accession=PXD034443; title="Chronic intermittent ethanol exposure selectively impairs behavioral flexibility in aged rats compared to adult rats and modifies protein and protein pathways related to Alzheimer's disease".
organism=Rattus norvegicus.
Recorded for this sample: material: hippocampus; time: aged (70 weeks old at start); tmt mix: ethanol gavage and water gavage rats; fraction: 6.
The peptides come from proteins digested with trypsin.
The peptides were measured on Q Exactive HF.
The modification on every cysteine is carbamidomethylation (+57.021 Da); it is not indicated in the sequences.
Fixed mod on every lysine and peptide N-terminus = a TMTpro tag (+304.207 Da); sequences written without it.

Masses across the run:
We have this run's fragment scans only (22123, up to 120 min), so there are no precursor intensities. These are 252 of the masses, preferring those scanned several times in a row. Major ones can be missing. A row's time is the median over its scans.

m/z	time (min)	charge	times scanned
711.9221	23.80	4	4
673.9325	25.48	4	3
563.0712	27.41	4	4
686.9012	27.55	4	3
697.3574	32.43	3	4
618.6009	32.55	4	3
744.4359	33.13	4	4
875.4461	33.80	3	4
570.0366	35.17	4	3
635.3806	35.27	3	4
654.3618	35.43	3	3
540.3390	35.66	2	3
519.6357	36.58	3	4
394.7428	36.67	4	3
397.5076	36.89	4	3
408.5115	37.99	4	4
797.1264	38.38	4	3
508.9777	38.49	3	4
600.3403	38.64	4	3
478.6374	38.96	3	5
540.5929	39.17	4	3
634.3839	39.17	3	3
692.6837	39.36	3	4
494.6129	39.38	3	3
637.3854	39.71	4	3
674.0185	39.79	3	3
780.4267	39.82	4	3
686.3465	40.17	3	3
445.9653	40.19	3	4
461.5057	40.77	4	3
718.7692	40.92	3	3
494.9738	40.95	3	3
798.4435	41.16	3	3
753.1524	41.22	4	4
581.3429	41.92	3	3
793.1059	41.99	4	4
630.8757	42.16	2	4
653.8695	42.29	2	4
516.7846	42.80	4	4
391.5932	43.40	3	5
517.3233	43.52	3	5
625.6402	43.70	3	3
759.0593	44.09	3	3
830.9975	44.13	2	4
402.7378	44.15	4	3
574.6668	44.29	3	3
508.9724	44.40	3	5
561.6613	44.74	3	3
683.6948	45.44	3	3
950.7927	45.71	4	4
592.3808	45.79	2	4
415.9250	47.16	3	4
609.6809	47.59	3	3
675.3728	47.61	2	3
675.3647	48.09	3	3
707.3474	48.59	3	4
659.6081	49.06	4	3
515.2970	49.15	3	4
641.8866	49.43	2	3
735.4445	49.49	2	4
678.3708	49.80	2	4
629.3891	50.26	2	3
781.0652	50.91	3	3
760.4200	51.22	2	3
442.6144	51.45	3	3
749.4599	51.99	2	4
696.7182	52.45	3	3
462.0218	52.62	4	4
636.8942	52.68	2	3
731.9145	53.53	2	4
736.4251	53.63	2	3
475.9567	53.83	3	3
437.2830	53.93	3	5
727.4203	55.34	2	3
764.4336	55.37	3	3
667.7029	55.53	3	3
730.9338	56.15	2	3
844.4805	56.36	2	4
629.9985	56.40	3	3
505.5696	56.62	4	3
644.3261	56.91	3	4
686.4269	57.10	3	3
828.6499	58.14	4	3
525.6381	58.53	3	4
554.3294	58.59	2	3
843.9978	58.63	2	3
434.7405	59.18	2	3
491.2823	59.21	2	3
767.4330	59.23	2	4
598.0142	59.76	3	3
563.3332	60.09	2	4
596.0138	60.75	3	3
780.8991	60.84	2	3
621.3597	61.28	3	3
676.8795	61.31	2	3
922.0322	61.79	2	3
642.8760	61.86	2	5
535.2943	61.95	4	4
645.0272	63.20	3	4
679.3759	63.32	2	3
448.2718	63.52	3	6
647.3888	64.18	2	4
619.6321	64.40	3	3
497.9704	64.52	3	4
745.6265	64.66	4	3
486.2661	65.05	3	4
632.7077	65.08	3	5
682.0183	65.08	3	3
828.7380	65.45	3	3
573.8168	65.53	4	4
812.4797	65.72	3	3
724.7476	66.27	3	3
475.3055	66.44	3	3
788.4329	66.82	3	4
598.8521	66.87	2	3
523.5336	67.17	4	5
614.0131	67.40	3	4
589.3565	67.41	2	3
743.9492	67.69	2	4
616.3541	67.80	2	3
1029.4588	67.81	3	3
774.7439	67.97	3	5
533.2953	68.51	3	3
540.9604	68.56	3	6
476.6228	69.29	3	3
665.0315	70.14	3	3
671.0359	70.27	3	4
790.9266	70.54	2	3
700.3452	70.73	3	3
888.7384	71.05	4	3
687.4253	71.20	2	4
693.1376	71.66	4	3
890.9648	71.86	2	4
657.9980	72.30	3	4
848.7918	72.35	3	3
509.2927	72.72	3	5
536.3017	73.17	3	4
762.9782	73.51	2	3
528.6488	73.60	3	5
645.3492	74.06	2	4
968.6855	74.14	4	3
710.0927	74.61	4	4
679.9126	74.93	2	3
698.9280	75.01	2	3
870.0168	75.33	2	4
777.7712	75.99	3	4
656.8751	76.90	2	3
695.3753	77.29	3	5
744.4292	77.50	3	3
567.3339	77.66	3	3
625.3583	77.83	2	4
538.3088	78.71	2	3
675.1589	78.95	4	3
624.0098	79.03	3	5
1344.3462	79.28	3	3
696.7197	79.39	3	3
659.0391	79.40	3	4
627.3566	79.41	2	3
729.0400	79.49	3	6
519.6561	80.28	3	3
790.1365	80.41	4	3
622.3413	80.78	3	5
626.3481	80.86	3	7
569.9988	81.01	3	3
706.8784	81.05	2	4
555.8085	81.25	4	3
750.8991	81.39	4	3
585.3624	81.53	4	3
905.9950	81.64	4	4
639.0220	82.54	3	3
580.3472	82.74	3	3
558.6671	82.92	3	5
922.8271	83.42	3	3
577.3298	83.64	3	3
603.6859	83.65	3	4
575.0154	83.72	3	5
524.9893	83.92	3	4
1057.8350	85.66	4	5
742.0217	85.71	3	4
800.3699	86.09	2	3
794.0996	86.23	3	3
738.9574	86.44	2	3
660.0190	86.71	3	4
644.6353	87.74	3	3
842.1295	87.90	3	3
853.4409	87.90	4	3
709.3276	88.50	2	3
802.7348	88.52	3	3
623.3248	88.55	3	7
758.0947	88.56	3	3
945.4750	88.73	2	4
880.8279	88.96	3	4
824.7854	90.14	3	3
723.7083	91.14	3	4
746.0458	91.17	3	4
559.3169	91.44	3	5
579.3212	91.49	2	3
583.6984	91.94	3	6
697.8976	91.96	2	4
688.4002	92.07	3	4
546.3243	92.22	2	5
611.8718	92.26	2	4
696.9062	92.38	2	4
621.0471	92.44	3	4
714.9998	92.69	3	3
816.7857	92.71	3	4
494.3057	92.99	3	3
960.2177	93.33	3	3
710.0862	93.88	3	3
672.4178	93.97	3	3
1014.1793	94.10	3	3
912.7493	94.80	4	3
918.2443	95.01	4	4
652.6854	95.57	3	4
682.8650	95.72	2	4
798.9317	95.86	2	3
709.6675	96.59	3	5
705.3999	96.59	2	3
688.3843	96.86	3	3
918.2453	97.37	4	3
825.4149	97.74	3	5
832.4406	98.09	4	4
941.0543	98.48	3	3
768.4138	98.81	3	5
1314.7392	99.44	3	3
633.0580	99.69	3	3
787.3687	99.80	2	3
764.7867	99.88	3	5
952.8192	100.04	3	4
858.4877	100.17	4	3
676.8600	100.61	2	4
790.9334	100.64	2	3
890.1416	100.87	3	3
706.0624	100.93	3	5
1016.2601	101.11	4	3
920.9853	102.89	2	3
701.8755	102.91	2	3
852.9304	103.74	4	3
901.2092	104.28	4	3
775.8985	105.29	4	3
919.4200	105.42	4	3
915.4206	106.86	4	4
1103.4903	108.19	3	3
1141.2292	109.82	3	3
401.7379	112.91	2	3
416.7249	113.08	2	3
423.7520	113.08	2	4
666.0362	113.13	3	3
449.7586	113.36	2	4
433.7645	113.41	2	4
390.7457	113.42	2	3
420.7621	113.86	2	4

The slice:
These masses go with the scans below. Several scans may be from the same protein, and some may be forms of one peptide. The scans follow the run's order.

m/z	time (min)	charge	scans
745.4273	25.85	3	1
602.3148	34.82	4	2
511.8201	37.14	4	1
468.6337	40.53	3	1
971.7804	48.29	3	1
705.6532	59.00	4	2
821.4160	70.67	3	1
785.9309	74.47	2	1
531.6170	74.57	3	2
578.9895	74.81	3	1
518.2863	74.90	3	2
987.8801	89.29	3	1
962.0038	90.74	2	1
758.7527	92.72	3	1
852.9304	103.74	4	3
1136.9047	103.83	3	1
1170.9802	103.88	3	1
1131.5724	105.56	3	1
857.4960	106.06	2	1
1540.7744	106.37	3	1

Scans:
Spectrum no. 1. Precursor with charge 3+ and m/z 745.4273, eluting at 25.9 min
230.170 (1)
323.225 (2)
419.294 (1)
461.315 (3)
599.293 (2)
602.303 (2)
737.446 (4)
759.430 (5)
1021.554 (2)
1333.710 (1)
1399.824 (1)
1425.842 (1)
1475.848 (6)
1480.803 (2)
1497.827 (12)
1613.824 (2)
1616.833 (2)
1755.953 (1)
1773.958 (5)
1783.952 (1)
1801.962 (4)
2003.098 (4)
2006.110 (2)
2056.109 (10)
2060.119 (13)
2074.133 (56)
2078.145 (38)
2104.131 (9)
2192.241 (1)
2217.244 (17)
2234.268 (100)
Assignment: RPGESKPDSQAK plus a sodium ion in place of a proton (+21.982 Da), site not determined
Conf.: 0.40
Source protein: Transcription elongation factor A like 5 (Tceal5, M0RDJ7), if the peptide is right
Fragment assignments: 737.446 -> y4 | 1773.958 -> y11 | 461.315 -> b1 | 1497.827 -> b8 | 1783.952 -> b11 | 1755.953 -> y11-H2O | 1480.803 -> b8-NH3 | 2234.268 -> prec

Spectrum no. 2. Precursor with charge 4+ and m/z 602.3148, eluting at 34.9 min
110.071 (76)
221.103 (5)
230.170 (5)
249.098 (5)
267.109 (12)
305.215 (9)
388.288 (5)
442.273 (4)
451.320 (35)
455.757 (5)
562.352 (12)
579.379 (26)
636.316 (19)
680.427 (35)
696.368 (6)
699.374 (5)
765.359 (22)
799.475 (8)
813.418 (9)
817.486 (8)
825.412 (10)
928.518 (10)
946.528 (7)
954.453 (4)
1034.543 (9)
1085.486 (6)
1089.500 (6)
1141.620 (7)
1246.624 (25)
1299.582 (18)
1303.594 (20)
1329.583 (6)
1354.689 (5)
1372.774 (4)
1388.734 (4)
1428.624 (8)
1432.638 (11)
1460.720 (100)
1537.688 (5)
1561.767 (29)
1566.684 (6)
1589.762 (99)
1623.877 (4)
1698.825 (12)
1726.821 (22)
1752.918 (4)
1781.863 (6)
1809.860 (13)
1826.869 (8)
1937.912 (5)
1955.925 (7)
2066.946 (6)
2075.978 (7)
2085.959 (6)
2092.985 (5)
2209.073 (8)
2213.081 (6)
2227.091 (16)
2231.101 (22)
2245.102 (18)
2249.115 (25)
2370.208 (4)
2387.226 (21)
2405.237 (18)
Assignment: SEDELRPDVDEHTQK
Conf.: 0.99
Source protein: RALBP1 associated Eps domain containing 1 (Reps1, A0ABK0LDV5)
Fragment assignments: 451.320 -> y1 | 579.379 -> y2 | 680.427 -> y3 | 817.486 -> y4 | 946.528 -> y5 | 636.316 -> b3 | 765.359 -> b4 | 1034.543 -> b6 | 1246.624 -> b8 | 1460.720 -> b10 | 1589.762 -> b11 | 1726.821 -> b12 | 1955.925 -> b14 | 562.352 -> y2-NH3 | 799.475 -> y4-H2O | 928.518 -> y5-H2O | 1354.689 -> y9-H2O | 1623.877 -> y11-H2O | 1752.918 -> y12-H2O | 1809.860 -> b13-H2O | 1937.912 -> b14-H2O | 1561.767 -> a11 | 1698.825 -> a12 | 249.098 -> int(EH-H2O) | 267.109 -> int(EH) | 110.071 -> immonium H | 305.215 -> intact tag

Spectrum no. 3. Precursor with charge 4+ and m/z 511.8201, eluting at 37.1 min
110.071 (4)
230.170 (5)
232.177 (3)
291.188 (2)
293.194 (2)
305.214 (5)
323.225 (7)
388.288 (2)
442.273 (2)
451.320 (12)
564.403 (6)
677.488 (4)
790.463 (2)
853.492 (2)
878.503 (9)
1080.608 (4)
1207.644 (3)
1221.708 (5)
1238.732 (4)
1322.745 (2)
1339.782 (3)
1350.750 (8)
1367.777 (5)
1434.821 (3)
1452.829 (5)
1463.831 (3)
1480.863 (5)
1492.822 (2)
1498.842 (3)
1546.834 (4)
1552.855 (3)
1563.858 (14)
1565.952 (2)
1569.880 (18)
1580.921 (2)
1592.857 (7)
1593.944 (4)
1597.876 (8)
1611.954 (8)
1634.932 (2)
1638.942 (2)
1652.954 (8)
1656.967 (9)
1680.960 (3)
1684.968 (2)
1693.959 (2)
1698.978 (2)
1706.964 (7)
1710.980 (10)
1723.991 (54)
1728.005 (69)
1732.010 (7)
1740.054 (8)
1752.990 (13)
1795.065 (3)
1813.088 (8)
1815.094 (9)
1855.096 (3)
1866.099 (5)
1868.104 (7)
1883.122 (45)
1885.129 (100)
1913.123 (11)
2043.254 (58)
Assignment: KTERDELLK
Conf.: 0.90
Source protein: Programmed cell death 6-interacting protein (Pdcd6ip, Q9QZA2)
Fragment assignments: 451.320 -> y1 | 564.403 -> y2 | 677.488 -> y3 | 1238.732 -> b5 | 1367.777 -> b6 | 1480.863 -> b7 | 1593.944 -> b8 | 1221.708 -> b5-NH3 | 1350.750 -> b6-NH3 | 1463.831 -> b7-NH3 | 1339.782 -> a6 | 1565.952 -> a8 | 305.214 -> intact tag

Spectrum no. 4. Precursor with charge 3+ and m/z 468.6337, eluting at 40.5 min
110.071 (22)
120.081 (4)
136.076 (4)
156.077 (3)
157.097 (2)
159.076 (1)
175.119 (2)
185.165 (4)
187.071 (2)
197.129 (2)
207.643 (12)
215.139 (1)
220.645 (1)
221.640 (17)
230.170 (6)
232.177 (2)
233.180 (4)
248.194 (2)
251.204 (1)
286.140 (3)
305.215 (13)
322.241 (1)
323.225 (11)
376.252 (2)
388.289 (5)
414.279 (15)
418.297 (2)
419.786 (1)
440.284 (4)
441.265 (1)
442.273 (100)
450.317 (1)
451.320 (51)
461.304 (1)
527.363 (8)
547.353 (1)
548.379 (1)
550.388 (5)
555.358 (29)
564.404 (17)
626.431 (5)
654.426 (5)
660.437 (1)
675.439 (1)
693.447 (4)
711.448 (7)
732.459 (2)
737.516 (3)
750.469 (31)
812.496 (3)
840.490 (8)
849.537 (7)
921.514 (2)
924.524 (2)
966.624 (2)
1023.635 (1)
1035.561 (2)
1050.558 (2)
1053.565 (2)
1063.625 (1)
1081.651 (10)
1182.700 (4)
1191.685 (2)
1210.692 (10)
Assignment: HIVGEIK
Conf.: 0.99
Source protein: Poly [ADP-ribose] polymerase (Parp4, A0A096MK99)
Fragment assignments: 451.320 -> y1 | 564.404 -> y2 | 693.447 -> y3 | 750.469 -> y4 | 849.537 -> y5 | 442.273 -> b1 | 221.640 -> b1 2+ | 555.358 -> b2 | 654.426 -> b3 | 711.448 -> b4 | 840.490 -> b5 | 675.439 -> y3-H2O | 732.459 -> y4-H2O | 414.279 -> a1 | 527.363 -> a2 | 626.431 -> a3 | 812.496 -> a5 | 157.097 -> int(VG) | 159.076 -> int(GE-CO) | 187.071 -> int(GE) | 286.140 -> int(VGE) | 110.071 -> immonium H | 305.215 -> intact tag

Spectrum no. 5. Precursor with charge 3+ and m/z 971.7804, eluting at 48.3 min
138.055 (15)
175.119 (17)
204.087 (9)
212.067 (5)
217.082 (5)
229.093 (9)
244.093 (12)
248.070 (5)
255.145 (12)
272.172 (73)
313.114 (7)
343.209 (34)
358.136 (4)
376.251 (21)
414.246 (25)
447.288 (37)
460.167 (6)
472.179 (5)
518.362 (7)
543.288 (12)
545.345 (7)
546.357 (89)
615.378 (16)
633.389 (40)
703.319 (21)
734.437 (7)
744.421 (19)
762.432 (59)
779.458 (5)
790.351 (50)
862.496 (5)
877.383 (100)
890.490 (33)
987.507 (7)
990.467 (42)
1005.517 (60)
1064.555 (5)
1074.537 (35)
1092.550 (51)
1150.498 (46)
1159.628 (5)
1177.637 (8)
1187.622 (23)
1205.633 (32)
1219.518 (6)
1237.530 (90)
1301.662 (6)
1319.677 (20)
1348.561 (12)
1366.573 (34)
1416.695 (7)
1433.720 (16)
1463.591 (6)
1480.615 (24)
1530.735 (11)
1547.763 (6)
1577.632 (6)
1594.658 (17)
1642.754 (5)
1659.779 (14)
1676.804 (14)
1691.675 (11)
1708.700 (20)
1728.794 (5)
Assignment: AAVSEQDSLNNNESCLSSCEAAPR
Conf.: 0.99
Source protein: Consortin, connexin sorting protein (Cnst, A0A8I5ZKG8)
Fragment assignments: 175.119 -> y1 | 272.172 -> y2 | 343.209 -> y3 | 414.246 -> y4 | 543.288 -> y5 | 703.319 -> y6 | 790.351 -> y7 | 877.383 -> y8 | 990.467 -> y9 | 1150.498 -> y10 | 1237.530 -> y11 | 1366.573 -> y12 | 1480.615 -> y13 | 1594.658 -> y14 | 1708.700 -> y15 | 376.251 -> b1 | 447.288 -> b2 | 546.357 -> b3 | 633.389 -> b4 | 762.432 -> b5 | 890.490 -> b6 | 1005.517 -> b7 | 1092.550 -> b8 | 1205.633 -> b9 | 1319.677 -> b10 | 1433.720 -> b11 | 1547.763 -> b12 | 1676.804 -> b13 | 255.145 -> y2-NH3 | 1219.518 -> y11-H2O | 1348.561 -> y12-H2O | 1463.591 -> y13-NH3 | 1577.632 -> y14-NH3 | 1691.675 -> y15-NH3 | 615.378 -> b4-H2O | 744.421 -> b5-H2O | 987.507 -> b7-H2O | 1074.537 -> b8-H2O | 1187.622 -> b9-H2O | 1301.662 -> b10-H2O | 1416.695 -> b11-NH3 | 1530.735 -> b12-NH3 | 1659.779 -> b13-NH3 | 518.362 -> a3 | 734.437 -> a5 | 862.496 -> a6 | 1064.555 -> a8 | 1177.637 -> a9 | 217.082 -> int(SE) | 229.093 -> int(NN) | 244.093 -> int(QD) | 248.070 -> int(SC) | 358.136 -> int(NNE) | 460.167 -> int(SEQD) | 472.179 -> int(NNNE)

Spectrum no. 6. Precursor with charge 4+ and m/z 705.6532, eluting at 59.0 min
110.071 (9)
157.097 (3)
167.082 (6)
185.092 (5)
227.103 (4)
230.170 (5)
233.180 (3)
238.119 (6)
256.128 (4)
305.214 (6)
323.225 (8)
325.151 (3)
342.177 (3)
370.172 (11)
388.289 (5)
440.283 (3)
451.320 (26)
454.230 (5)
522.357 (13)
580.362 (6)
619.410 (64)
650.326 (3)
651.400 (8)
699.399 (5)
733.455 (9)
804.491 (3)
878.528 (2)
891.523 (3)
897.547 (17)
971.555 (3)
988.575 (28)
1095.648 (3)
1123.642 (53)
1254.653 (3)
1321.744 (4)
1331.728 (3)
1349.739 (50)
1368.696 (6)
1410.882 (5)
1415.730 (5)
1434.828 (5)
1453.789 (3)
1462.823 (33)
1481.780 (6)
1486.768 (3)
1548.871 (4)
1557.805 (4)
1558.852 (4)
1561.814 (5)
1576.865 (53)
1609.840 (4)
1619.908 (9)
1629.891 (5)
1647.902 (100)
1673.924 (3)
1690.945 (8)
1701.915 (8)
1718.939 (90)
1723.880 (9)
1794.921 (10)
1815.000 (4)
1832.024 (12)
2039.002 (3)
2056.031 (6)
Assignment: CKPEPELNAAIPSANPAK
Conf.: 0.99
Source protein: Programmed cell death 6-interacting protein (Pdcd6ip, Q9QZA2)
Fragment assignments: 451.320 -> y1 | 522.357 -> y2 | 619.410 -> y3 | 733.455 -> y4 | 804.491 -> y5 | 891.523 -> y6 | 988.575 -> y7 | 897.547 -> b2 | 1123.642 -> b4 | 1349.739 -> b6 | 1462.823 -> b7 | 1576.865 -> b8 | 1647.902 -> b9 | 1718.939 -> b10 | 1832.024 -> b11 | 971.555 -> y7-NH3 | 1331.728 -> b6-H2O | 1558.852 -> b8-H2O | 1629.891 -> b9-H2O | 1701.915 -> b10-NH3 | 1815.000 -> b11-NH3 | 1095.648 -> a4 | 1321.744 -> a6 | 1434.828 -> a7 | 1548.871 -> a8 | 1619.908 -> a9 | 1690.945 -> a10 | 157.097 -> int(PS-CO) | 167.082 -> int(PS-H2O) | 185.092 -> int(PS) | 227.103 -> int(PE) | 238.119 -> int(PSA-H2O) | 256.128 -> int(PSA) | 370.172 -> int(PSAN) | 454.230 -> int(PELN) | 305.214 -> intact tag

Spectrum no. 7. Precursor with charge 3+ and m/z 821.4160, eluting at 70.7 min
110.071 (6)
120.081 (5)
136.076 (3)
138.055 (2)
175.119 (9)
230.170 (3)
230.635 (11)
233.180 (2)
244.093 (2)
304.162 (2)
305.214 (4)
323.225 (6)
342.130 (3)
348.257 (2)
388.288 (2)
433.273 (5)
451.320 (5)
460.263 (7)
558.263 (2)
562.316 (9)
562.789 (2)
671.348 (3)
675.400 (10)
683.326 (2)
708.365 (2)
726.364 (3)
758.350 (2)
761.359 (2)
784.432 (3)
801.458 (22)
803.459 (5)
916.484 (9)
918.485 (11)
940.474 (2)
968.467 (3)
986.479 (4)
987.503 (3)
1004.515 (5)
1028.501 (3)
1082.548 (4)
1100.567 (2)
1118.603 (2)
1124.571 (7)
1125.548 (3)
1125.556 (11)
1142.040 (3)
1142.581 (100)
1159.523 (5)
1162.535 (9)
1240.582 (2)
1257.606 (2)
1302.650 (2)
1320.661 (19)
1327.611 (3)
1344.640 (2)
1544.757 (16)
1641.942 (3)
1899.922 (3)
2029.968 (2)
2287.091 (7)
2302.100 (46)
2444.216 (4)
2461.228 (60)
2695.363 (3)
Assignment: QELQDSLSDPEDILDRER
Conf.: 0.99
Source protein: Zinc finger RNA binding protein 2 (Zfr2, A0A8I5Y1D0)
Fragment assignments: 175.119 -> y1 | 304.162 -> y2 | 460.263 -> y3 | 230.635 -> y3 2+ | 801.458 -> y6 | 916.484 -> y7 | 1142.581 -> y9 | 1257.606 -> y10 | 1344.640 -> y11 | 1544.757 -> y13 | 2029.968 -> y17 | 433.273 -> b1 | 562.316 -> b2 | 675.400 -> b3 | 803.459 -> b4 | 918.485 -> b5 | 1118.603 -> b7 | 1320.661 -> b9 | 558.263 -> y4-NH3 | 671.348 -> y5-NH3 | 784.432 -> y6-NH3 | 1028.501 -> y8-NH3 | 1124.571 -> y9-H2O | 1125.556 -> y9-NH3 | 562.789 -> y9-H2O 2+ | 1240.582 -> y10-NH3 | 1327.611 -> y11-NH3 | 987.503 -> b6-H2O | 1302.650 -> b9-H2O | 244.093 -> int(QD) | 342.130 -> int(DPE) | 683.326 -> int(PEDILD) | 305.214 -> intact tag

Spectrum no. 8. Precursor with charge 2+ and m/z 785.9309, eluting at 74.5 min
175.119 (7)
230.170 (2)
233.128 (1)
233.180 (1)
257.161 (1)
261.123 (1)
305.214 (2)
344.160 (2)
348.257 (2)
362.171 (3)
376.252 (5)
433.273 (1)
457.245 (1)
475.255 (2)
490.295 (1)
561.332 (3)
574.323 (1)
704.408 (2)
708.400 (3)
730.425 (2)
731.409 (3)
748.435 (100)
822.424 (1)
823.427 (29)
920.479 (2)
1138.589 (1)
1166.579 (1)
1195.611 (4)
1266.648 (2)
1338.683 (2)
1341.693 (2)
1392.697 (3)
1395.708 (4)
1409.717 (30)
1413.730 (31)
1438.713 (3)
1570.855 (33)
Assignment: AGGAFDPYTLVR
Conf.: 0.99
Source protein: Synaptogyrin-1 (Syngr1, Q62876)
Fragment assignments: 175.119 -> y1 | 748.435 -> y6 | 1138.589 -> y10 | 1195.611 -> y11 | 376.252 -> b1 | 433.273 -> b2 | 490.295 -> b3 | 561.332 -> b4 | 708.400 -> b5 | 823.427 -> b6 | 920.479 -> b7 | 257.161 -> y2-NH3 | 730.425 -> y6-H2O | 731.409 -> y6-NH3 | 1166.579 -> b9-H2O | 348.257 -> a1 | 1570.855 -> prec | 233.128 -> int(PY-CO) | 261.123 -> int(PY) | 344.160 -> int(PYT-H2O) | 362.171 -> int(PYT) | 475.255 -> int(PYTL) | 574.323 -> int(PYTLV) | 305.214 -> intact tag

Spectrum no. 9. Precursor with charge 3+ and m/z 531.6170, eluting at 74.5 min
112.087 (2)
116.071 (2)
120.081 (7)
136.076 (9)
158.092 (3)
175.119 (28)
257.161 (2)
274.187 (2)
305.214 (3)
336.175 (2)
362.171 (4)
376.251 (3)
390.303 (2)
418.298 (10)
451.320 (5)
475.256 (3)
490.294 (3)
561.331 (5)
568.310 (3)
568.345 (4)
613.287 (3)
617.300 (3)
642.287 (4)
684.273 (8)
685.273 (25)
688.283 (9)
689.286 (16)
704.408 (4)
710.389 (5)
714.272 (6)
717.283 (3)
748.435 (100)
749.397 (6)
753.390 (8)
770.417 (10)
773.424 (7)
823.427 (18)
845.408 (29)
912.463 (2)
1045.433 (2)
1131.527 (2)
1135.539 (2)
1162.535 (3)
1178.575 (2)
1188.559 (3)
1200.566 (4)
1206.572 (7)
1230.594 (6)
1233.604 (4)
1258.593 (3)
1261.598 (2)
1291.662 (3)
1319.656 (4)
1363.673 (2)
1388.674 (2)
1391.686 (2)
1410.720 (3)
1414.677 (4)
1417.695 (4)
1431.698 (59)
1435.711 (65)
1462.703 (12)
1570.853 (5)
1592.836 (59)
Relative to scan 8, the neutral mass is about 21.98 Da heavier. Recurring here: scan 8's b1, b3, b4, y1 and y6. Moved by the same mass: that scan's b6 to 845.408.
Assignment: AGGAFDPYTLVR and a sodium ion in place of a proton (+21.982 Da), position not fixed by the fragments
Conf.: 0.90
Source protein: Synaptogyrin-1 (Syngr1, Q62876)
Fragment assignments: 175.119 -> y1 | 274.187 -> y2 | 748.435 -> y6 | 376.251 -> b1 | 490.294 -> b3 | 561.331 -> b4 | 845.408 -> b6 | 1206.572 -> b9 | 1319.656 -> b10 | 158.092 -> y1-NH3 | 257.161 -> y2-NH3 | 1200.566 -> y11-NH3 | 1188.559 -> b9-H2O | 1178.575 -> a9 | 1291.662 -> a10 | 1592.836 -> prec | 362.171 -> int(PYT) | 475.256 -> int(PYTL) | 112.087 -> immonium R-NH3 | 120.081 -> immonium F | 136.076 -> immonium Y | 305.214 -> intact tag

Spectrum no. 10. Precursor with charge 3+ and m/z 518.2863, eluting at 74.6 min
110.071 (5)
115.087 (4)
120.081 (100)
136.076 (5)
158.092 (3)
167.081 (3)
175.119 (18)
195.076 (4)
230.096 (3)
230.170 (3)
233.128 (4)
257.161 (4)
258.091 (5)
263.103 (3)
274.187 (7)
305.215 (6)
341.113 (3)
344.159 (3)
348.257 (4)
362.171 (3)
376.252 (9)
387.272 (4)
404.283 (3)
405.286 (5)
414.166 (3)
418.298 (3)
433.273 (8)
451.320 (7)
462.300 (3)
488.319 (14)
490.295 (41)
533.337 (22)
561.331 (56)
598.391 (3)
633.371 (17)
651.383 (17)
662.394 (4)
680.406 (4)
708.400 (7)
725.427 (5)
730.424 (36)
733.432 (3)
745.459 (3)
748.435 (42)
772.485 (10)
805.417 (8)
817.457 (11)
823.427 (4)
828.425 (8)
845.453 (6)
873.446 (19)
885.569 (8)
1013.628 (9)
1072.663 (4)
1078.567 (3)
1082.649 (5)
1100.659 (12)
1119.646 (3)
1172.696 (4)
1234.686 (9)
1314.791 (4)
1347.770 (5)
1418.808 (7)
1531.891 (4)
Against scan 8, the neutral mass is about 18.01 Da lighter. Recurring here: that scan's b1, b2, b3, b4, b5, y1 and y6. Moved by the same mass: that scan's b6 to 805.417.
Assignment: AGGAFD(-h2o)PYTLVR
Conf.: 0.85
Source protein: Synaptogyrin-1 (Syngr1, Q62876)
Fragment assignments: 175.119 -> y1 | 274.187 -> y2 | 387.272 -> y3 | 488.319 -> y4 | 651.383 -> y5 | 748.435 -> y6 | 845.453 -> y7 | 376.252 -> b1 | 433.273 -> b2 | 490.295 -> b3 | 561.331 -> b4 | 708.400 -> b5 | 805.417 -> b6 | 158.092 -> y1-NH3 | 257.161 -> y2-NH3 | 633.371 -> y5-H2O | 730.424 -> y6-H2O | 828.425 -> y7-NH3 | 348.257 -> a1 | 462.300 -> a3 | 533.337 -> a4 | 680.406 -> a5 | 167.081 -> int(D(-h2o)P-CO) | 195.076 -> int(D(-h2o)P) | 344.159 -> int(PYT-H2O) | 362.171 -> int(PYT) | 120.081 -> immonium F | 136.076 -> immonium Y | 305.215 -> intact tag

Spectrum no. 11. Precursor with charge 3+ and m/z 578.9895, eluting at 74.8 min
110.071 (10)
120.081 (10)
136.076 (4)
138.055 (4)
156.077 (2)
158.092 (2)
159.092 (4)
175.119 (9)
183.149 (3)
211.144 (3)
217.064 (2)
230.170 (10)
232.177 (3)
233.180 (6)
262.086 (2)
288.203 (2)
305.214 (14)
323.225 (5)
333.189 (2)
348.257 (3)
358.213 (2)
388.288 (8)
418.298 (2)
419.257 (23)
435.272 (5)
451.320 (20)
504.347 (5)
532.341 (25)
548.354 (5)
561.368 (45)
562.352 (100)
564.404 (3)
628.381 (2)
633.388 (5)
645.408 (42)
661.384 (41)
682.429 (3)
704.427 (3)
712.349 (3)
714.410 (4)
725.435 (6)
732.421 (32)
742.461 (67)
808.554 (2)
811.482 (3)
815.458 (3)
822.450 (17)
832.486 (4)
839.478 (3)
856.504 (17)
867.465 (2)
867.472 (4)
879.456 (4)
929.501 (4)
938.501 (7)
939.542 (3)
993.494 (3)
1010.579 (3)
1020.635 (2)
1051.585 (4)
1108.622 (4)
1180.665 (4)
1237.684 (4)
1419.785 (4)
Assignment: NLEAM(ox)NPPLFLR
Conf.: 0.99
Source protein: Ubiquitin conjugation factor E4 A (Ube4a, Q6P7A2)
Fragment assignments: 175.119 -> y1 | 288.203 -> y2 | 435.272 -> y3 | 548.354 -> y4 | 645.408 -> y5 | 742.461 -> y6 | 856.504 -> y7 | 419.257 -> b1 | 532.341 -> b2 | 661.384 -> b3 | 732.421 -> b4 | 879.456 -> b5 | 993.494 -> b6 | 158.092 -> y1-NH3 | 628.381 -> y5-NH3 | 725.435 -> y6-NH3 | 839.478 -> y7-NH3 | 939.542 -> y8-CH4SO | 1010.579 -> y9-CH4SO | 714.410 -> b4-H2O | 815.458 -> b5-CH4SO | 929.501 -> b6-CH4SO | 504.347 -> a2 | 633.388 -> a3 | 704.427 -> a4 | 183.149 -> int(PL-CO) | 211.144 -> int(PL) | 262.086 -> int(M(ox)N) | 358.213 -> int(PLF) | 120.081 -> immonium F | 305.214 -> intact tag

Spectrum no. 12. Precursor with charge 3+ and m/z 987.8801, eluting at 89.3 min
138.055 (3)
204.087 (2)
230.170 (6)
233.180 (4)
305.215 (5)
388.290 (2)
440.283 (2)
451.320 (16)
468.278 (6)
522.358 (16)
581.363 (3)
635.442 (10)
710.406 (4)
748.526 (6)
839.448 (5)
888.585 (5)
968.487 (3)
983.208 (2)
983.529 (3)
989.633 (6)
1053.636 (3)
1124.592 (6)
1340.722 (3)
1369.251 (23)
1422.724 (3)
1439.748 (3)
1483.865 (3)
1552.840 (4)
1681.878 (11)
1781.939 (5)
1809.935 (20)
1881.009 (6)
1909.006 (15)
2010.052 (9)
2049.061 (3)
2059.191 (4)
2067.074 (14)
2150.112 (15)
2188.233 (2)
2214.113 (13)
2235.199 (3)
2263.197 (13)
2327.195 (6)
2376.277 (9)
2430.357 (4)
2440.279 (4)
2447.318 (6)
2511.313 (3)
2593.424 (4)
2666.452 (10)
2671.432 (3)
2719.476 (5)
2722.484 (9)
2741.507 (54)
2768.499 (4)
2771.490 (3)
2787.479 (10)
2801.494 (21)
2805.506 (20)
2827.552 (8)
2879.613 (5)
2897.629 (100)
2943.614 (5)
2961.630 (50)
Assignment: YLEEERPFAIEQVTGM(ox)LLAK
Conf.: 0.99
Source protein: Heat shock 70 kDa protein 4L (Hspa4l, F7F2F3)
Fragment assignments: 451.320 -> y1 | 522.358 -> y2 | 635.442 -> y3 | 748.526 -> y4 | 1053.636 -> y7 | 468.278 -> b1 | 581.363 -> b2 | 710.406 -> b3 | 839.448 -> b4 | 968.487 -> b5 | 1124.592 -> b6 | 1439.748 -> b9 | 1552.840 -> b10 | 1681.878 -> b11 | 1809.935 -> b12 | 1909.006 -> b13 | 2010.052 -> b14 | 2067.074 -> b15 | 2214.113 -> b16 | 2327.195 -> b17 | 2440.279 -> b18 | 2511.313 -> b19 | 888.585 -> y6-CH4SO | 989.633 -> y7-CH4SO | 2059.191 -> y16-CH4SO | 2188.233 -> y17-CH4SO | 2235.199 -> y17-NH3 | 2430.357 -> y19-CH4SO | 1422.724 -> b9-NH3 | 2049.061 -> b15-H2O | 2150.112 -> b16-CH4SO | 2263.197 -> b17-CH4SO | 2376.277 -> b18-CH4SO | 2447.318 -> b19-CH4SO | 440.283 -> a1 | 1781.939 -> a12 | 1881.009 -> a13 | 2961.630 -> prec | 305.215 -> intact tag

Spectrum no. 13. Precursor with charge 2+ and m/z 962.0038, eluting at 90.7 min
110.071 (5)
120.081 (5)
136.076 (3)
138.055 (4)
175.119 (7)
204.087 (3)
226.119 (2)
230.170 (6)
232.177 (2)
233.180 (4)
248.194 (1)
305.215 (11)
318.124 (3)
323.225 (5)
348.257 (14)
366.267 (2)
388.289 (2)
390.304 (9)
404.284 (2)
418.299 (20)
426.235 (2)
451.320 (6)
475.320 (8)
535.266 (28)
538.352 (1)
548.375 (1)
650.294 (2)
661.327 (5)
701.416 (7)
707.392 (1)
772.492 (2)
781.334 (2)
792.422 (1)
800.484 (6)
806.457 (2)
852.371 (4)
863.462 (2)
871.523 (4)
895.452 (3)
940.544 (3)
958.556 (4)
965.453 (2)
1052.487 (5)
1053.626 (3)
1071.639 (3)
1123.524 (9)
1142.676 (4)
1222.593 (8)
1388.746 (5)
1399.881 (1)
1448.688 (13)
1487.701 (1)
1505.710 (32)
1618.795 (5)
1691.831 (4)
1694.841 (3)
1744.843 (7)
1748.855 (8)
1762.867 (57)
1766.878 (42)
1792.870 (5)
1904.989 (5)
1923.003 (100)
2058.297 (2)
Assignment: LGPEVASLAMDSLCR
Conf.: 0.99
Source protein: Amine oxidase (Ppox, D3ZVN7)
Fragment assignments: 175.119 -> y1 | 535.266 -> y4 | 650.294 -> y5 | 781.334 -> y6 | 852.371 -> y7 | 965.453 -> y8 | 1052.487 -> y9 | 1123.524 -> y10 | 1222.593 -> y11 | 1448.688 -> y13 | 1505.710 -> y14 | 418.299 -> b1 | 475.320 -> b2 | 701.416 -> b4 | 800.484 -> b5 | 871.523 -> b6 | 958.556 -> b7 | 1071.639 -> b8 | 1142.676 -> b9 | 1388.746 -> b11 | 318.124 -> y2-NH3 | 1487.701 -> y14-H2O | 940.544 -> b7-H2O | 1053.626 -> b8-H2O | 390.304 -> a1 | 772.492 -> a5 | 1923.003 -> prec | 305.215 -> intact tag

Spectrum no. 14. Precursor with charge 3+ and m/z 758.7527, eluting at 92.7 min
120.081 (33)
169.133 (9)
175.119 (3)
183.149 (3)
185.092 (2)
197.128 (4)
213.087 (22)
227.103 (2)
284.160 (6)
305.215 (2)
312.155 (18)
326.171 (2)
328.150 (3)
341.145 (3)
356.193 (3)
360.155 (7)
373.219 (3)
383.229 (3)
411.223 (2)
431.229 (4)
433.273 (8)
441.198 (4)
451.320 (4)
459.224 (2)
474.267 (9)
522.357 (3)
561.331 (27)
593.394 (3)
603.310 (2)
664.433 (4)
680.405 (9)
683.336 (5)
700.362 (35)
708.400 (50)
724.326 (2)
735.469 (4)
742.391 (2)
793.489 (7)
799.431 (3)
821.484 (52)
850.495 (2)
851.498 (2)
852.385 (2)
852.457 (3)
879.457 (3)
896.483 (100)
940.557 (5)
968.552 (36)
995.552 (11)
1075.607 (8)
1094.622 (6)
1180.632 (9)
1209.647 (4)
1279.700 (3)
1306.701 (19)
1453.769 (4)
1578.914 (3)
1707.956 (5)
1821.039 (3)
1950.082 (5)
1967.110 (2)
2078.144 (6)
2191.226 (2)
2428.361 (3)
Assignment: QQFIFPDVVPVPETPTR
Conf.: 0.99
Source protein: Kinase suppressor of ras 2 (Ksr2, M0RBD3)
Fragment assignments: 175.119 -> y1 | 373.219 -> y3 | 474.267 -> y4 | 603.310 -> y5 | 700.362 -> y6 | 799.431 -> y7 | 896.483 -> y8 | 995.552 -> y9 | 1094.622 -> y10 | 1209.647 -> y11 | 1306.701 -> y12 | 1453.769 -> y13 | 433.273 -> b1 | 561.331 -> b2 | 708.400 -> b3 | 821.484 -> b4 | 968.552 -> b5 | 1180.632 -> b7 | 1279.700 -> b8 | 356.193 -> y3-NH3 | 683.336 -> y6-NH3 | 879.457 -> y8-NH3 | 680.405 -> a3 | 793.489 -> a4 | 940.557 -> a5 | 169.133 -> int(VP-CO) | 185.092 -> int(PD-CO) | 197.128 -> int(VP) | 213.087 -> int(PD) | 227.103 -> int(PE) | 312.155 -> int(PDV) | 326.171 -> int(VPE) | 328.150 -> int(PET) | 360.155 -> int(FPD) | 411.223 -> int(PDVV) | 459.224 -> int(FPDV) | 120.081 -> immonium F | 305.215 -> intact tag

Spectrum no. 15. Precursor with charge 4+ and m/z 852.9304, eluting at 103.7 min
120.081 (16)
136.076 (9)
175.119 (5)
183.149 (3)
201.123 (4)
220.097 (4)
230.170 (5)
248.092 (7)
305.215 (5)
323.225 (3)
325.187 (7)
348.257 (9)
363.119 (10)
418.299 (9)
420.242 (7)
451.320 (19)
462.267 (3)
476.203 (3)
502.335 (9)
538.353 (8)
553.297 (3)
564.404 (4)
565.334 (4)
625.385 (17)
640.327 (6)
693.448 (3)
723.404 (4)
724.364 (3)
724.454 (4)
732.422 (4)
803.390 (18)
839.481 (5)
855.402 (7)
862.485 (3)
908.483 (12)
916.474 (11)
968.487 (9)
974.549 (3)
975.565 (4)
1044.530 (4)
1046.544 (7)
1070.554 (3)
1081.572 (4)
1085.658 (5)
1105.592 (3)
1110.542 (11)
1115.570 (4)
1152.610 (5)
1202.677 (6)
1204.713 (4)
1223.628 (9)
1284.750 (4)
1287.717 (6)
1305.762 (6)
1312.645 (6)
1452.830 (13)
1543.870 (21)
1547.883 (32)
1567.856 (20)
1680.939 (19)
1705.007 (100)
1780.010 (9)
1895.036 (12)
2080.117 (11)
Assignment: LM(ox)SANASDLPLNIECFMNDLDVSSK
Conf.: 0.90
Source protein: Heat shock 70 kDa protein 4L (Hspa4l, F7F2F3)
Fragment assignments: 451.320 -> y1 | 538.353 -> y2 | 625.385 -> y3 | 724.454 -> y4 | 839.481 -> y5 | 420.242 -> y5 2+ | 418.299 -> b1 | 565.334 -> b2 | 723.404 -> b4 | 908.483 -> b6 | 1110.542 -> b8 | 1223.628 -> b9 | 1046.544 -> b8-CH4SO | 325.187 -> int(PLN) | 120.081 -> immonium F | 305.215 -> intact tag
Apparently also in the isolation window: LSDEILIDILTR (2+), giving 175.119 -> y1 | 502.335 -> y4 | 862.485 -> b5 | 975.565 -> b6 | 1085.658 -> y9 | 1287.717 -> y11

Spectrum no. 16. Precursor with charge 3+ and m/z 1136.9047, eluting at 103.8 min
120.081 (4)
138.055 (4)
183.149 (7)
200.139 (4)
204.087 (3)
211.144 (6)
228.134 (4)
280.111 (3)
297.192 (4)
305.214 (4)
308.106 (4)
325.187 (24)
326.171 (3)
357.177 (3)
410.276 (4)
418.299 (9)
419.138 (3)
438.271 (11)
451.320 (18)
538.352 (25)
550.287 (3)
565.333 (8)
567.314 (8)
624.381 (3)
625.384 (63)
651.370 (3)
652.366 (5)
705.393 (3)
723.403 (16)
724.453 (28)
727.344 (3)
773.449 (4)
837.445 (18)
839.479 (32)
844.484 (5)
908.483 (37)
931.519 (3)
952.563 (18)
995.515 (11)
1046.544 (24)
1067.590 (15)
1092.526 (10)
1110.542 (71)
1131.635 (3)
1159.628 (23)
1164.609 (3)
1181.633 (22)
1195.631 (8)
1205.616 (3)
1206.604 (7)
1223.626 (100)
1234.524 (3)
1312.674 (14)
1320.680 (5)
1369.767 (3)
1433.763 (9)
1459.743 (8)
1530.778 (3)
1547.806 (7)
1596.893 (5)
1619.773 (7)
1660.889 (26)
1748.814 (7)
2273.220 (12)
The same neutral mass as scan 15, at another charge and at about the same time. The peaks in common include scan 15's b6, b8, b9, y1, y2, y3, y4 and y5.
Assignment: LM(ox)SANASDLPLNIECFMNDLDVSSK
Conf.: 0.99
Source protein: Heat shock 70 kDa protein 4L (Hspa4l, F7F2F3)
Fragment assignments: 451.320 -> y1 | 538.352 -> y2 | 625.384 -> y3 | 724.453 -> y4 | 839.479 -> y5 | 952.563 -> y6 | 1067.590 -> y7 | 1181.633 -> y8 | 1312.674 -> y9 | 1459.743 -> y10 | 1619.773 -> y11 | 1748.814 -> y12 | 418.299 -> b1 | 565.333 -> b2 | 652.366 -> b3 | 723.403 -> b4 | 837.445 -> b5 | 908.483 -> b6 | 995.515 -> b7 | 1110.542 -> b8 | 1223.626 -> b9 | 1320.680 -> b10 | 1433.763 -> b11 | 1547.806 -> b12 | 1660.889 -> b13 | 1164.609 -> y8-NH3 | 705.393 -> b4-H2O | 773.449 -> b5-CH4SO | 844.484 -> b6-CH4SO | 931.519 -> b7-CH4SO | 1046.544 -> b8-CH4SO | 1092.526 -> b8-H2O | 1159.628 -> b9-CH4SO | 1205.616 -> b9-H2O | 1206.604 -> b9-NH3 | 1369.767 -> b11-CH4SO | 1530.778 -> b12-NH3 | 1596.893 -> b13-CH4SO | 1195.631 -> a9 | 183.149 -> int(LP-CO) | 200.139 -> int(LN-CO) | 211.144 -> int(LP) | 228.134 -> int(LN) | 280.111 -> int(CF-CO) | 308.106 -> int(CF) | 325.187 -> int(PLN) | 326.171 -> int(DLP) | 357.177 -> int(NIE) | 438.271 -> int(LPLN) | 567.314 -> int(PLNIE) | 727.344 -> int(PLNIEC) | 120.081 -> immonium F | 305.214 -> intact tag

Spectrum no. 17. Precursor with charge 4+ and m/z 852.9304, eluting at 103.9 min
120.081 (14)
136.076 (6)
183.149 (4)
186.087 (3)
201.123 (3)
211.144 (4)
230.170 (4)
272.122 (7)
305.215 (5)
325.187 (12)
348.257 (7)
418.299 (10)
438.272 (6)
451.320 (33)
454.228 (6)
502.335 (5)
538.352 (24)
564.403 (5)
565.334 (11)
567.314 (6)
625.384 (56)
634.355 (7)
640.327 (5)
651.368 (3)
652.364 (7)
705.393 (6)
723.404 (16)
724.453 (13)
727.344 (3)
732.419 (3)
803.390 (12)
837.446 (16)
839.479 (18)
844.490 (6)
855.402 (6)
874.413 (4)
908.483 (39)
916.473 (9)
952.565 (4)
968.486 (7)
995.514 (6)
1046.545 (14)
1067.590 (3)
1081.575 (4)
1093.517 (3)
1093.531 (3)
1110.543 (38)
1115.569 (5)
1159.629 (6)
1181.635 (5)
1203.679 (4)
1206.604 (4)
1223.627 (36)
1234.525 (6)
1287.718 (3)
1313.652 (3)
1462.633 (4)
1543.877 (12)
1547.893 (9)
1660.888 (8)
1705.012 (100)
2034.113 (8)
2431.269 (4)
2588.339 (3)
Same precursor as scan 15 and at about the same time. The peaks in common include that scan's b6, b8, b9, y1, y2, y3, y4 and y5.
Assignment: LM(ox)SANASDLPLNIECFMNDLDVSSK
Conf.: 0.99
Source protein: Heat shock 70 kDa protein 4L (Hspa4l, F7F2F3)
Fragment assignments: 451.320 -> y1 | 538.352 -> y2 | 625.384 -> y3 | 724.453 -> y4 | 839.479 -> y5 | 952.565 -> y6 | 1067.590 -> y7 | 1181.635 -> y8 | 418.299 -> b1 | 565.334 -> b2 | 652.364 -> b3 | 723.404 -> b4 | 837.446 -> b5 | 908.483 -> b6 | 995.514 -> b7 | 1110.543 -> b8 | 1223.627 -> b9 | 1660.888 -> b13 | 634.355 -> b3-H2O | 705.393 -> b4-H2O | 844.490 -> b6-CH4SO | 1046.545 -> b8-CH4SO | 1093.517 -> b8-NH3 | 1159.629 -> b9-CH4SO | 1206.604 -> b9-NH3 | 183.149 -> int(LP-CO) | 186.087 -> int(AN) | 211.144 -> int(LP) | 325.187 -> int(PLN) | 438.272 -> int(LPLN) | 567.314 -> int(PLNIE) | 727.344 -> int(PLNIEC) | 120.081 -> immonium F | 305.215 -> intact tag

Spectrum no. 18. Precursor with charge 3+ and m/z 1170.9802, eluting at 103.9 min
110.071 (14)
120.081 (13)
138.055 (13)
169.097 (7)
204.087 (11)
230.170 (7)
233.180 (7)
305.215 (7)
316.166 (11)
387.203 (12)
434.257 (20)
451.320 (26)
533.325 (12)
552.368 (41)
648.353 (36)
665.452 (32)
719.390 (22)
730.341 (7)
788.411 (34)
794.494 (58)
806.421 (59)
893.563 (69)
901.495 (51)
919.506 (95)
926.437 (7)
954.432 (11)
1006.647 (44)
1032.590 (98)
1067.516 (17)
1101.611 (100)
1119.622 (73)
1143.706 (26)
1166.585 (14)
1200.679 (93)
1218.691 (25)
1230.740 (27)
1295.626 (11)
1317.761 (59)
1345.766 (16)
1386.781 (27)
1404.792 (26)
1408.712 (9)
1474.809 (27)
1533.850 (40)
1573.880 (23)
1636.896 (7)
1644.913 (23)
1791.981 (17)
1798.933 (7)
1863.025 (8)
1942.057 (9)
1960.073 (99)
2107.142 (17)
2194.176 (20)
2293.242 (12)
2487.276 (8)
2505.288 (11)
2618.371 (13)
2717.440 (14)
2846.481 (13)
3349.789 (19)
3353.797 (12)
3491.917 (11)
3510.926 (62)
Assignment: EVDASLLSVVSFPAFAVEDSHLVEITK
Conf.: 0.99
Source protein: Phosphorylase b kinase regulatory subunit (Phka1, A0A096MJF7)
Fragment assignments: 451.320 -> y1 | 552.368 -> y2 | 665.452 -> y3 | 794.494 -> y4 | 893.563 -> y5 | 1006.647 -> y6 | 1143.706 -> y7 | 1230.740 -> y8 | 1345.766 -> y9 | 1474.809 -> y10 | 1573.880 -> y11 | 1644.913 -> y12 | 1791.981 -> y13 | 1863.025 -> y14 | 1960.073 -> y15 | 2107.142 -> y16 | 2194.176 -> y17 | 2293.242 -> y18 | 434.257 -> b1 | 533.325 -> b2 | 648.353 -> b3 | 719.390 -> b4 | 806.421 -> b5 | 919.506 -> b6 | 1032.590 -> b7 | 1119.622 -> b8 | 1218.691 -> b9 | 1317.761 -> b10 | 1404.792 -> b11 | 2505.288 -> b21 | 2618.371 -> b22 | 2717.440 -> b23 | 2846.481 -> b24 | 1942.057 -> y15-H2O | 788.411 -> b5-H2O | 901.495 -> b6-H2O | 1101.611 -> b8-H2O | 1200.679 -> b9-H2O | 1386.781 -> b11-H2O | 1533.850 -> b12-H2O | 2487.276 -> b21-H2O | 3510.926 -> prec | 169.097 -> int(PA) | 316.166 -> int(FPA) | 387.203 -> int(PAFA) | 110.071 -> immonium H | 120.081 -> immonium F | 305.215 -> intact tag

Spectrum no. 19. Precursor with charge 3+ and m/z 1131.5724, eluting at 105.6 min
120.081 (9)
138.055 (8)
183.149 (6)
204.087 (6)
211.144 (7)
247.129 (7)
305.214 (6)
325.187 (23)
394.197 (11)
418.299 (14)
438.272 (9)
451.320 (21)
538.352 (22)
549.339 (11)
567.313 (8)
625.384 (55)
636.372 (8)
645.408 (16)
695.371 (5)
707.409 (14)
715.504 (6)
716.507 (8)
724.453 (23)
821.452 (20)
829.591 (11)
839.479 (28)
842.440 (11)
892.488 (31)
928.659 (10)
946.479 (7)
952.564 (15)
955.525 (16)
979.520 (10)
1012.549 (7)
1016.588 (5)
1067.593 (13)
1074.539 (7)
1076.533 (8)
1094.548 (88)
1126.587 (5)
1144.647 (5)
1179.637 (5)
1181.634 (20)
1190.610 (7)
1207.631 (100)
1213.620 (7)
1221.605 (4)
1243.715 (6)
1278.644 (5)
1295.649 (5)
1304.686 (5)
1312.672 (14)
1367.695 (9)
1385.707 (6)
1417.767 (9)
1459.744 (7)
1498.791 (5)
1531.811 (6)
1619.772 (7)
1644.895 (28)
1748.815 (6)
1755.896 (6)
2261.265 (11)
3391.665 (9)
Relative to scan 16, the neutral mass is about 16.00 Da lighter. Recurring here: scan 16's y5, y6, y7, y8, y9, y10, y11 and y12. Moved by the same mass: that scan's b2 to 549.339, b3 to 636.372, b4 to 707.409, b5 to 821.452, b6 to 892.488.
Assignment: LMSANASDLPLNIECFMNDLDVSSK
Conf.: 0.99
Source protein: Heat shock 70 kDa protein 4L (Hspa4l, F7F2F3)
Fragment assignments: 451.320 -> y1 | 538.352 -> y2 | 625.384 -> y3 | 724.453 -> y4 | 839.479 -> y5 | 952.564 -> y6 | 1067.593 -> y7 | 1181.634 -> y8 | 1312.672 -> y9 | 1459.744 -> y10 | 1619.772 -> y11 | 1748.815 -> y12 | 418.299 -> b1 | 549.339 -> b2 | 636.372 -> b3 | 707.409 -> b4 | 821.452 -> b5 | 892.488 -> b6 | 979.520 -> b7 | 1094.548 -> b8 | 1207.631 -> b9 | 1304.686 -> b10 | 1417.767 -> b11 | 1531.811 -> b12 | 1644.895 -> b13 | 1295.649 -> y9-NH3 | 1076.533 -> b8-H2O | 1190.610 -> b9-NH3 | 1179.637 -> a9 | 183.149 -> int(LP-CO) | 211.144 -> int(LP) | 325.187 -> int(PLN) | 438.272 -> int(LPLN) | 567.313 -> int(PLNIE) | 120.081 -> immonium F | 305.214 -> intact tag

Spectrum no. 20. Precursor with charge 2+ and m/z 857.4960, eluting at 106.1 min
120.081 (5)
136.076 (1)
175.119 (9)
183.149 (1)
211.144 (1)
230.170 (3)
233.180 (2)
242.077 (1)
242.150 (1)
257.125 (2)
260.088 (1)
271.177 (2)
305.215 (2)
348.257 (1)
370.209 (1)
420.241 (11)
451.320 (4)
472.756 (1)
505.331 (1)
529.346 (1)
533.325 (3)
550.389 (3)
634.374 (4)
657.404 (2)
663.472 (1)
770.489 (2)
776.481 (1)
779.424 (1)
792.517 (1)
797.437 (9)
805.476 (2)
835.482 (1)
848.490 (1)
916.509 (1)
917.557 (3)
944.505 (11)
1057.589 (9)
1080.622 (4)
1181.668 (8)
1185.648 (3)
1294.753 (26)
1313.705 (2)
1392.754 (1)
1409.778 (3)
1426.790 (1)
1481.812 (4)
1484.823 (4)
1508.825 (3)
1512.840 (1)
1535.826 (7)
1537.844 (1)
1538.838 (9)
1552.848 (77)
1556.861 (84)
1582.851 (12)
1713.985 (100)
Assignment: DITYFIQQLLR
Conf.: 0.99
Source protein: Actin-related protein 3 (Actr3, Q4V7C7)
Fragment assignments: 175.119 -> y1 | 529.346 -> y4 | 657.404 -> y5 | 770.489 -> y6 | 917.557 -> y7 | 1080.622 -> y8 | 1181.668 -> y9 | 1294.753 -> y10 | 420.241 -> b1 | 533.325 -> b2 | 634.374 -> b3 | 797.437 -> b4 | 944.505 -> b5 | 1057.589 -> b6 | 1185.648 -> b7 | 1313.705 -> b8 | 1426.790 -> b9 | 271.177 -> y2-NH3 | 779.424 -> b4-H2O | 505.331 -> a2 | 916.509 -> a5 | 848.490 -> prec-H2O 2+ | 1713.985 -> prec | 370.209 -> int(IQQ) | 120.081 -> immonium F | 136.076 -> immonium Y | 305.215 -> intact tag

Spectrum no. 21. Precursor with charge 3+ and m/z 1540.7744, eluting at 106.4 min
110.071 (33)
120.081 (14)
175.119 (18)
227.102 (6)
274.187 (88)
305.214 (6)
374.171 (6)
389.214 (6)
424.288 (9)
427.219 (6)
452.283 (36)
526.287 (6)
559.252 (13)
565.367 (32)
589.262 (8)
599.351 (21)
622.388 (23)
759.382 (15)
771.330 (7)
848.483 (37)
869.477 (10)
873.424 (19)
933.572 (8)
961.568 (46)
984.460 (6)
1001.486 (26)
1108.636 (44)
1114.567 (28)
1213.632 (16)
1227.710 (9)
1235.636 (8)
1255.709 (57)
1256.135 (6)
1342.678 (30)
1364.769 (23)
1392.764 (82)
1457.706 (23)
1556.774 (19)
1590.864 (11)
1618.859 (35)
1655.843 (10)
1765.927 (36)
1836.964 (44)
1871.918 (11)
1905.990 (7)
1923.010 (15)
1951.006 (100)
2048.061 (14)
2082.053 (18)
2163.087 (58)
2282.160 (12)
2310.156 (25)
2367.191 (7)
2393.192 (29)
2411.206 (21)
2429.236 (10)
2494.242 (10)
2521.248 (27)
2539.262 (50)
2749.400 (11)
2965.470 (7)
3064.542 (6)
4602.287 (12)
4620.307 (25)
Assignment: FLGPEIFFHPEFANPDFTQPISEVVDEVIQNCPIDVR
Conf.: 0.99
Source protein: Actin-related protein 3 (Actr3, Q4V7C7)
Fragment assignments: 175.119 -> y1 | 274.187 -> y2 | 389.214 -> y3 | 599.351 -> y5 | 759.382 -> y6 | 873.424 -> y7 | 1001.486 -> y8 | 1114.567 -> y9 | 1213.632 -> y10 | 1342.678 -> y11 | 1457.706 -> y12 | 1556.774 -> y13 | 1655.843 -> y14 | 1871.918 -> y16 | 2082.053 -> y18 | 452.283 -> b1 | 565.367 -> b2 | 622.388 -> b3 | 848.483 -> b5 | 961.568 -> b6 | 1108.636 -> b7 | 1255.709 -> b8 | 1392.764 -> b9 | 1618.859 -> b11 | 1765.927 -> b12 | 1836.964 -> b13 | 1951.006 -> b14 | 2048.061 -> b15 | 2163.087 -> b16 | 2310.156 -> b17 | 2411.206 -> b18 | 2539.262 -> b19 | 2749.400 -> b21 | 2965.470 -> b23 | 3064.542 -> b24 | 984.460 -> y8-NH3 | 2393.192 -> b18-H2O | 2521.248 -> b19-H2O | 424.288 -> a1 | 933.572 -> a6 | 1227.710 -> a8 | 1364.769 -> a9 | 1590.864 -> a11 | 1923.010 -> a14 | 2282.160 -> a17 | 4620.307 -> prec | 227.102 -> int(PE) | 374.171 -> int(PEF) | 427.219 -> int(PISE) | 526.287 -> int(PISEV) | 559.252 -> int(PEFAN) | 589.262 -> int(PDFTQ) | 110.071 -> immonium H | 120.081 -> immonium F | 305.214 -> intact tag

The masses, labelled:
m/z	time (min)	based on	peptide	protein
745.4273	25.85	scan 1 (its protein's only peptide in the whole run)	RPGESKPDSQAK with a sodium ion in place of a proton (+21.982 Da) (unlocalised) (only a guess)	Tceal5, if the peptide is right (rests on one peptide)
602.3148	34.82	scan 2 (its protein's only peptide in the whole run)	SEDELRPDVDEHTQK	Reps1 (rests on one peptide)
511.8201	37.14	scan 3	KTERDELLK	Pdcd6ip
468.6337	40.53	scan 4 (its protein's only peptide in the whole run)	HIVGEIK	Parp4 (rests on one peptide)
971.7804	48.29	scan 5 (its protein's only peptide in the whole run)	AAVSEQDSLNNNESCLSSCEAAPR	Cnst (rests on one peptide)
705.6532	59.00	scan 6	CKPEPELNAAIPSANPAK	Pdcd6ip
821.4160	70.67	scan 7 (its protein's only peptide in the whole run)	QELQDSLSDPEDILDRER	Zfr2 (rests on one peptide)
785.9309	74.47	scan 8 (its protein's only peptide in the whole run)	AGGAFDPYTLVR	Syngr1 (rests on one peptide)
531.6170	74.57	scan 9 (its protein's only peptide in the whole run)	AGGAFDPYTLVR, carrying a sodium ion in place of a proton (+21.982 Da) at an undetermined site	Syngr1 (rests on one peptide)
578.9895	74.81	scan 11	NLEAM(ox)NPPLFLR	Ube4a
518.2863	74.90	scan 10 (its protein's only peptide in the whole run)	AGGAFD(-h2o)PYTLVR	Syngr1 (rests on one peptide)
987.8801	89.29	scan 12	YLEEERPFAIEQVTGM(ox)LLAK	Hspa4l
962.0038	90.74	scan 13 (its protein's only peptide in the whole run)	LGPEVASLAMDSLCR	Ppox (rests on one peptide)
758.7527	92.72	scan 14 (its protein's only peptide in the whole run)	QQFIFPDVVPVPETPTR	Ksr2 (rests on one peptide)
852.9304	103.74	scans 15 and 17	LM(ox)SANASDLPLNIECFMNDLDVSSK	Hspa4l
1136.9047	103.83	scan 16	LM(ox)SANASDLPLNIECFMNDLDVSSK	Hspa4l
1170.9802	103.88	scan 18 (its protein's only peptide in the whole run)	EVDASLLSVVSFPAFAVEDSHLVEITK	Phka1 (rests on one peptide)
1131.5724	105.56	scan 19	LMSANASDLPLNIECFMNDLDVSSK	Hspa4l
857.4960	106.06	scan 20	DITYFIQQLLR	Actr3
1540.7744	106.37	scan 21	FLGPEIFFHPEFANPDFTQPISEVVDEVIQNCPIDVR	Actr3

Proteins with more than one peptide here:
- Scans 3 and 6: 2 peptides of Programmed cell death 6-interacting protein (Pdcd6ip, Q9QZA2). These scans cover residues 529-546 and 704-712 of its 873 residues.
- Scans 12, 15, 16, 17 and 19: 2 peptides of Heat shock 70 kDa protein 4L (Hspa4l, F7F2F3). These scans cover residues 284-303 and 455-479 of its 1017 residues.
- Scans 20 and 21: 2 peptides of Actin-related protein 3 (Actr3, Q4V7C7). These scans cover residues 199-209 and 276-312 of its 418 residues.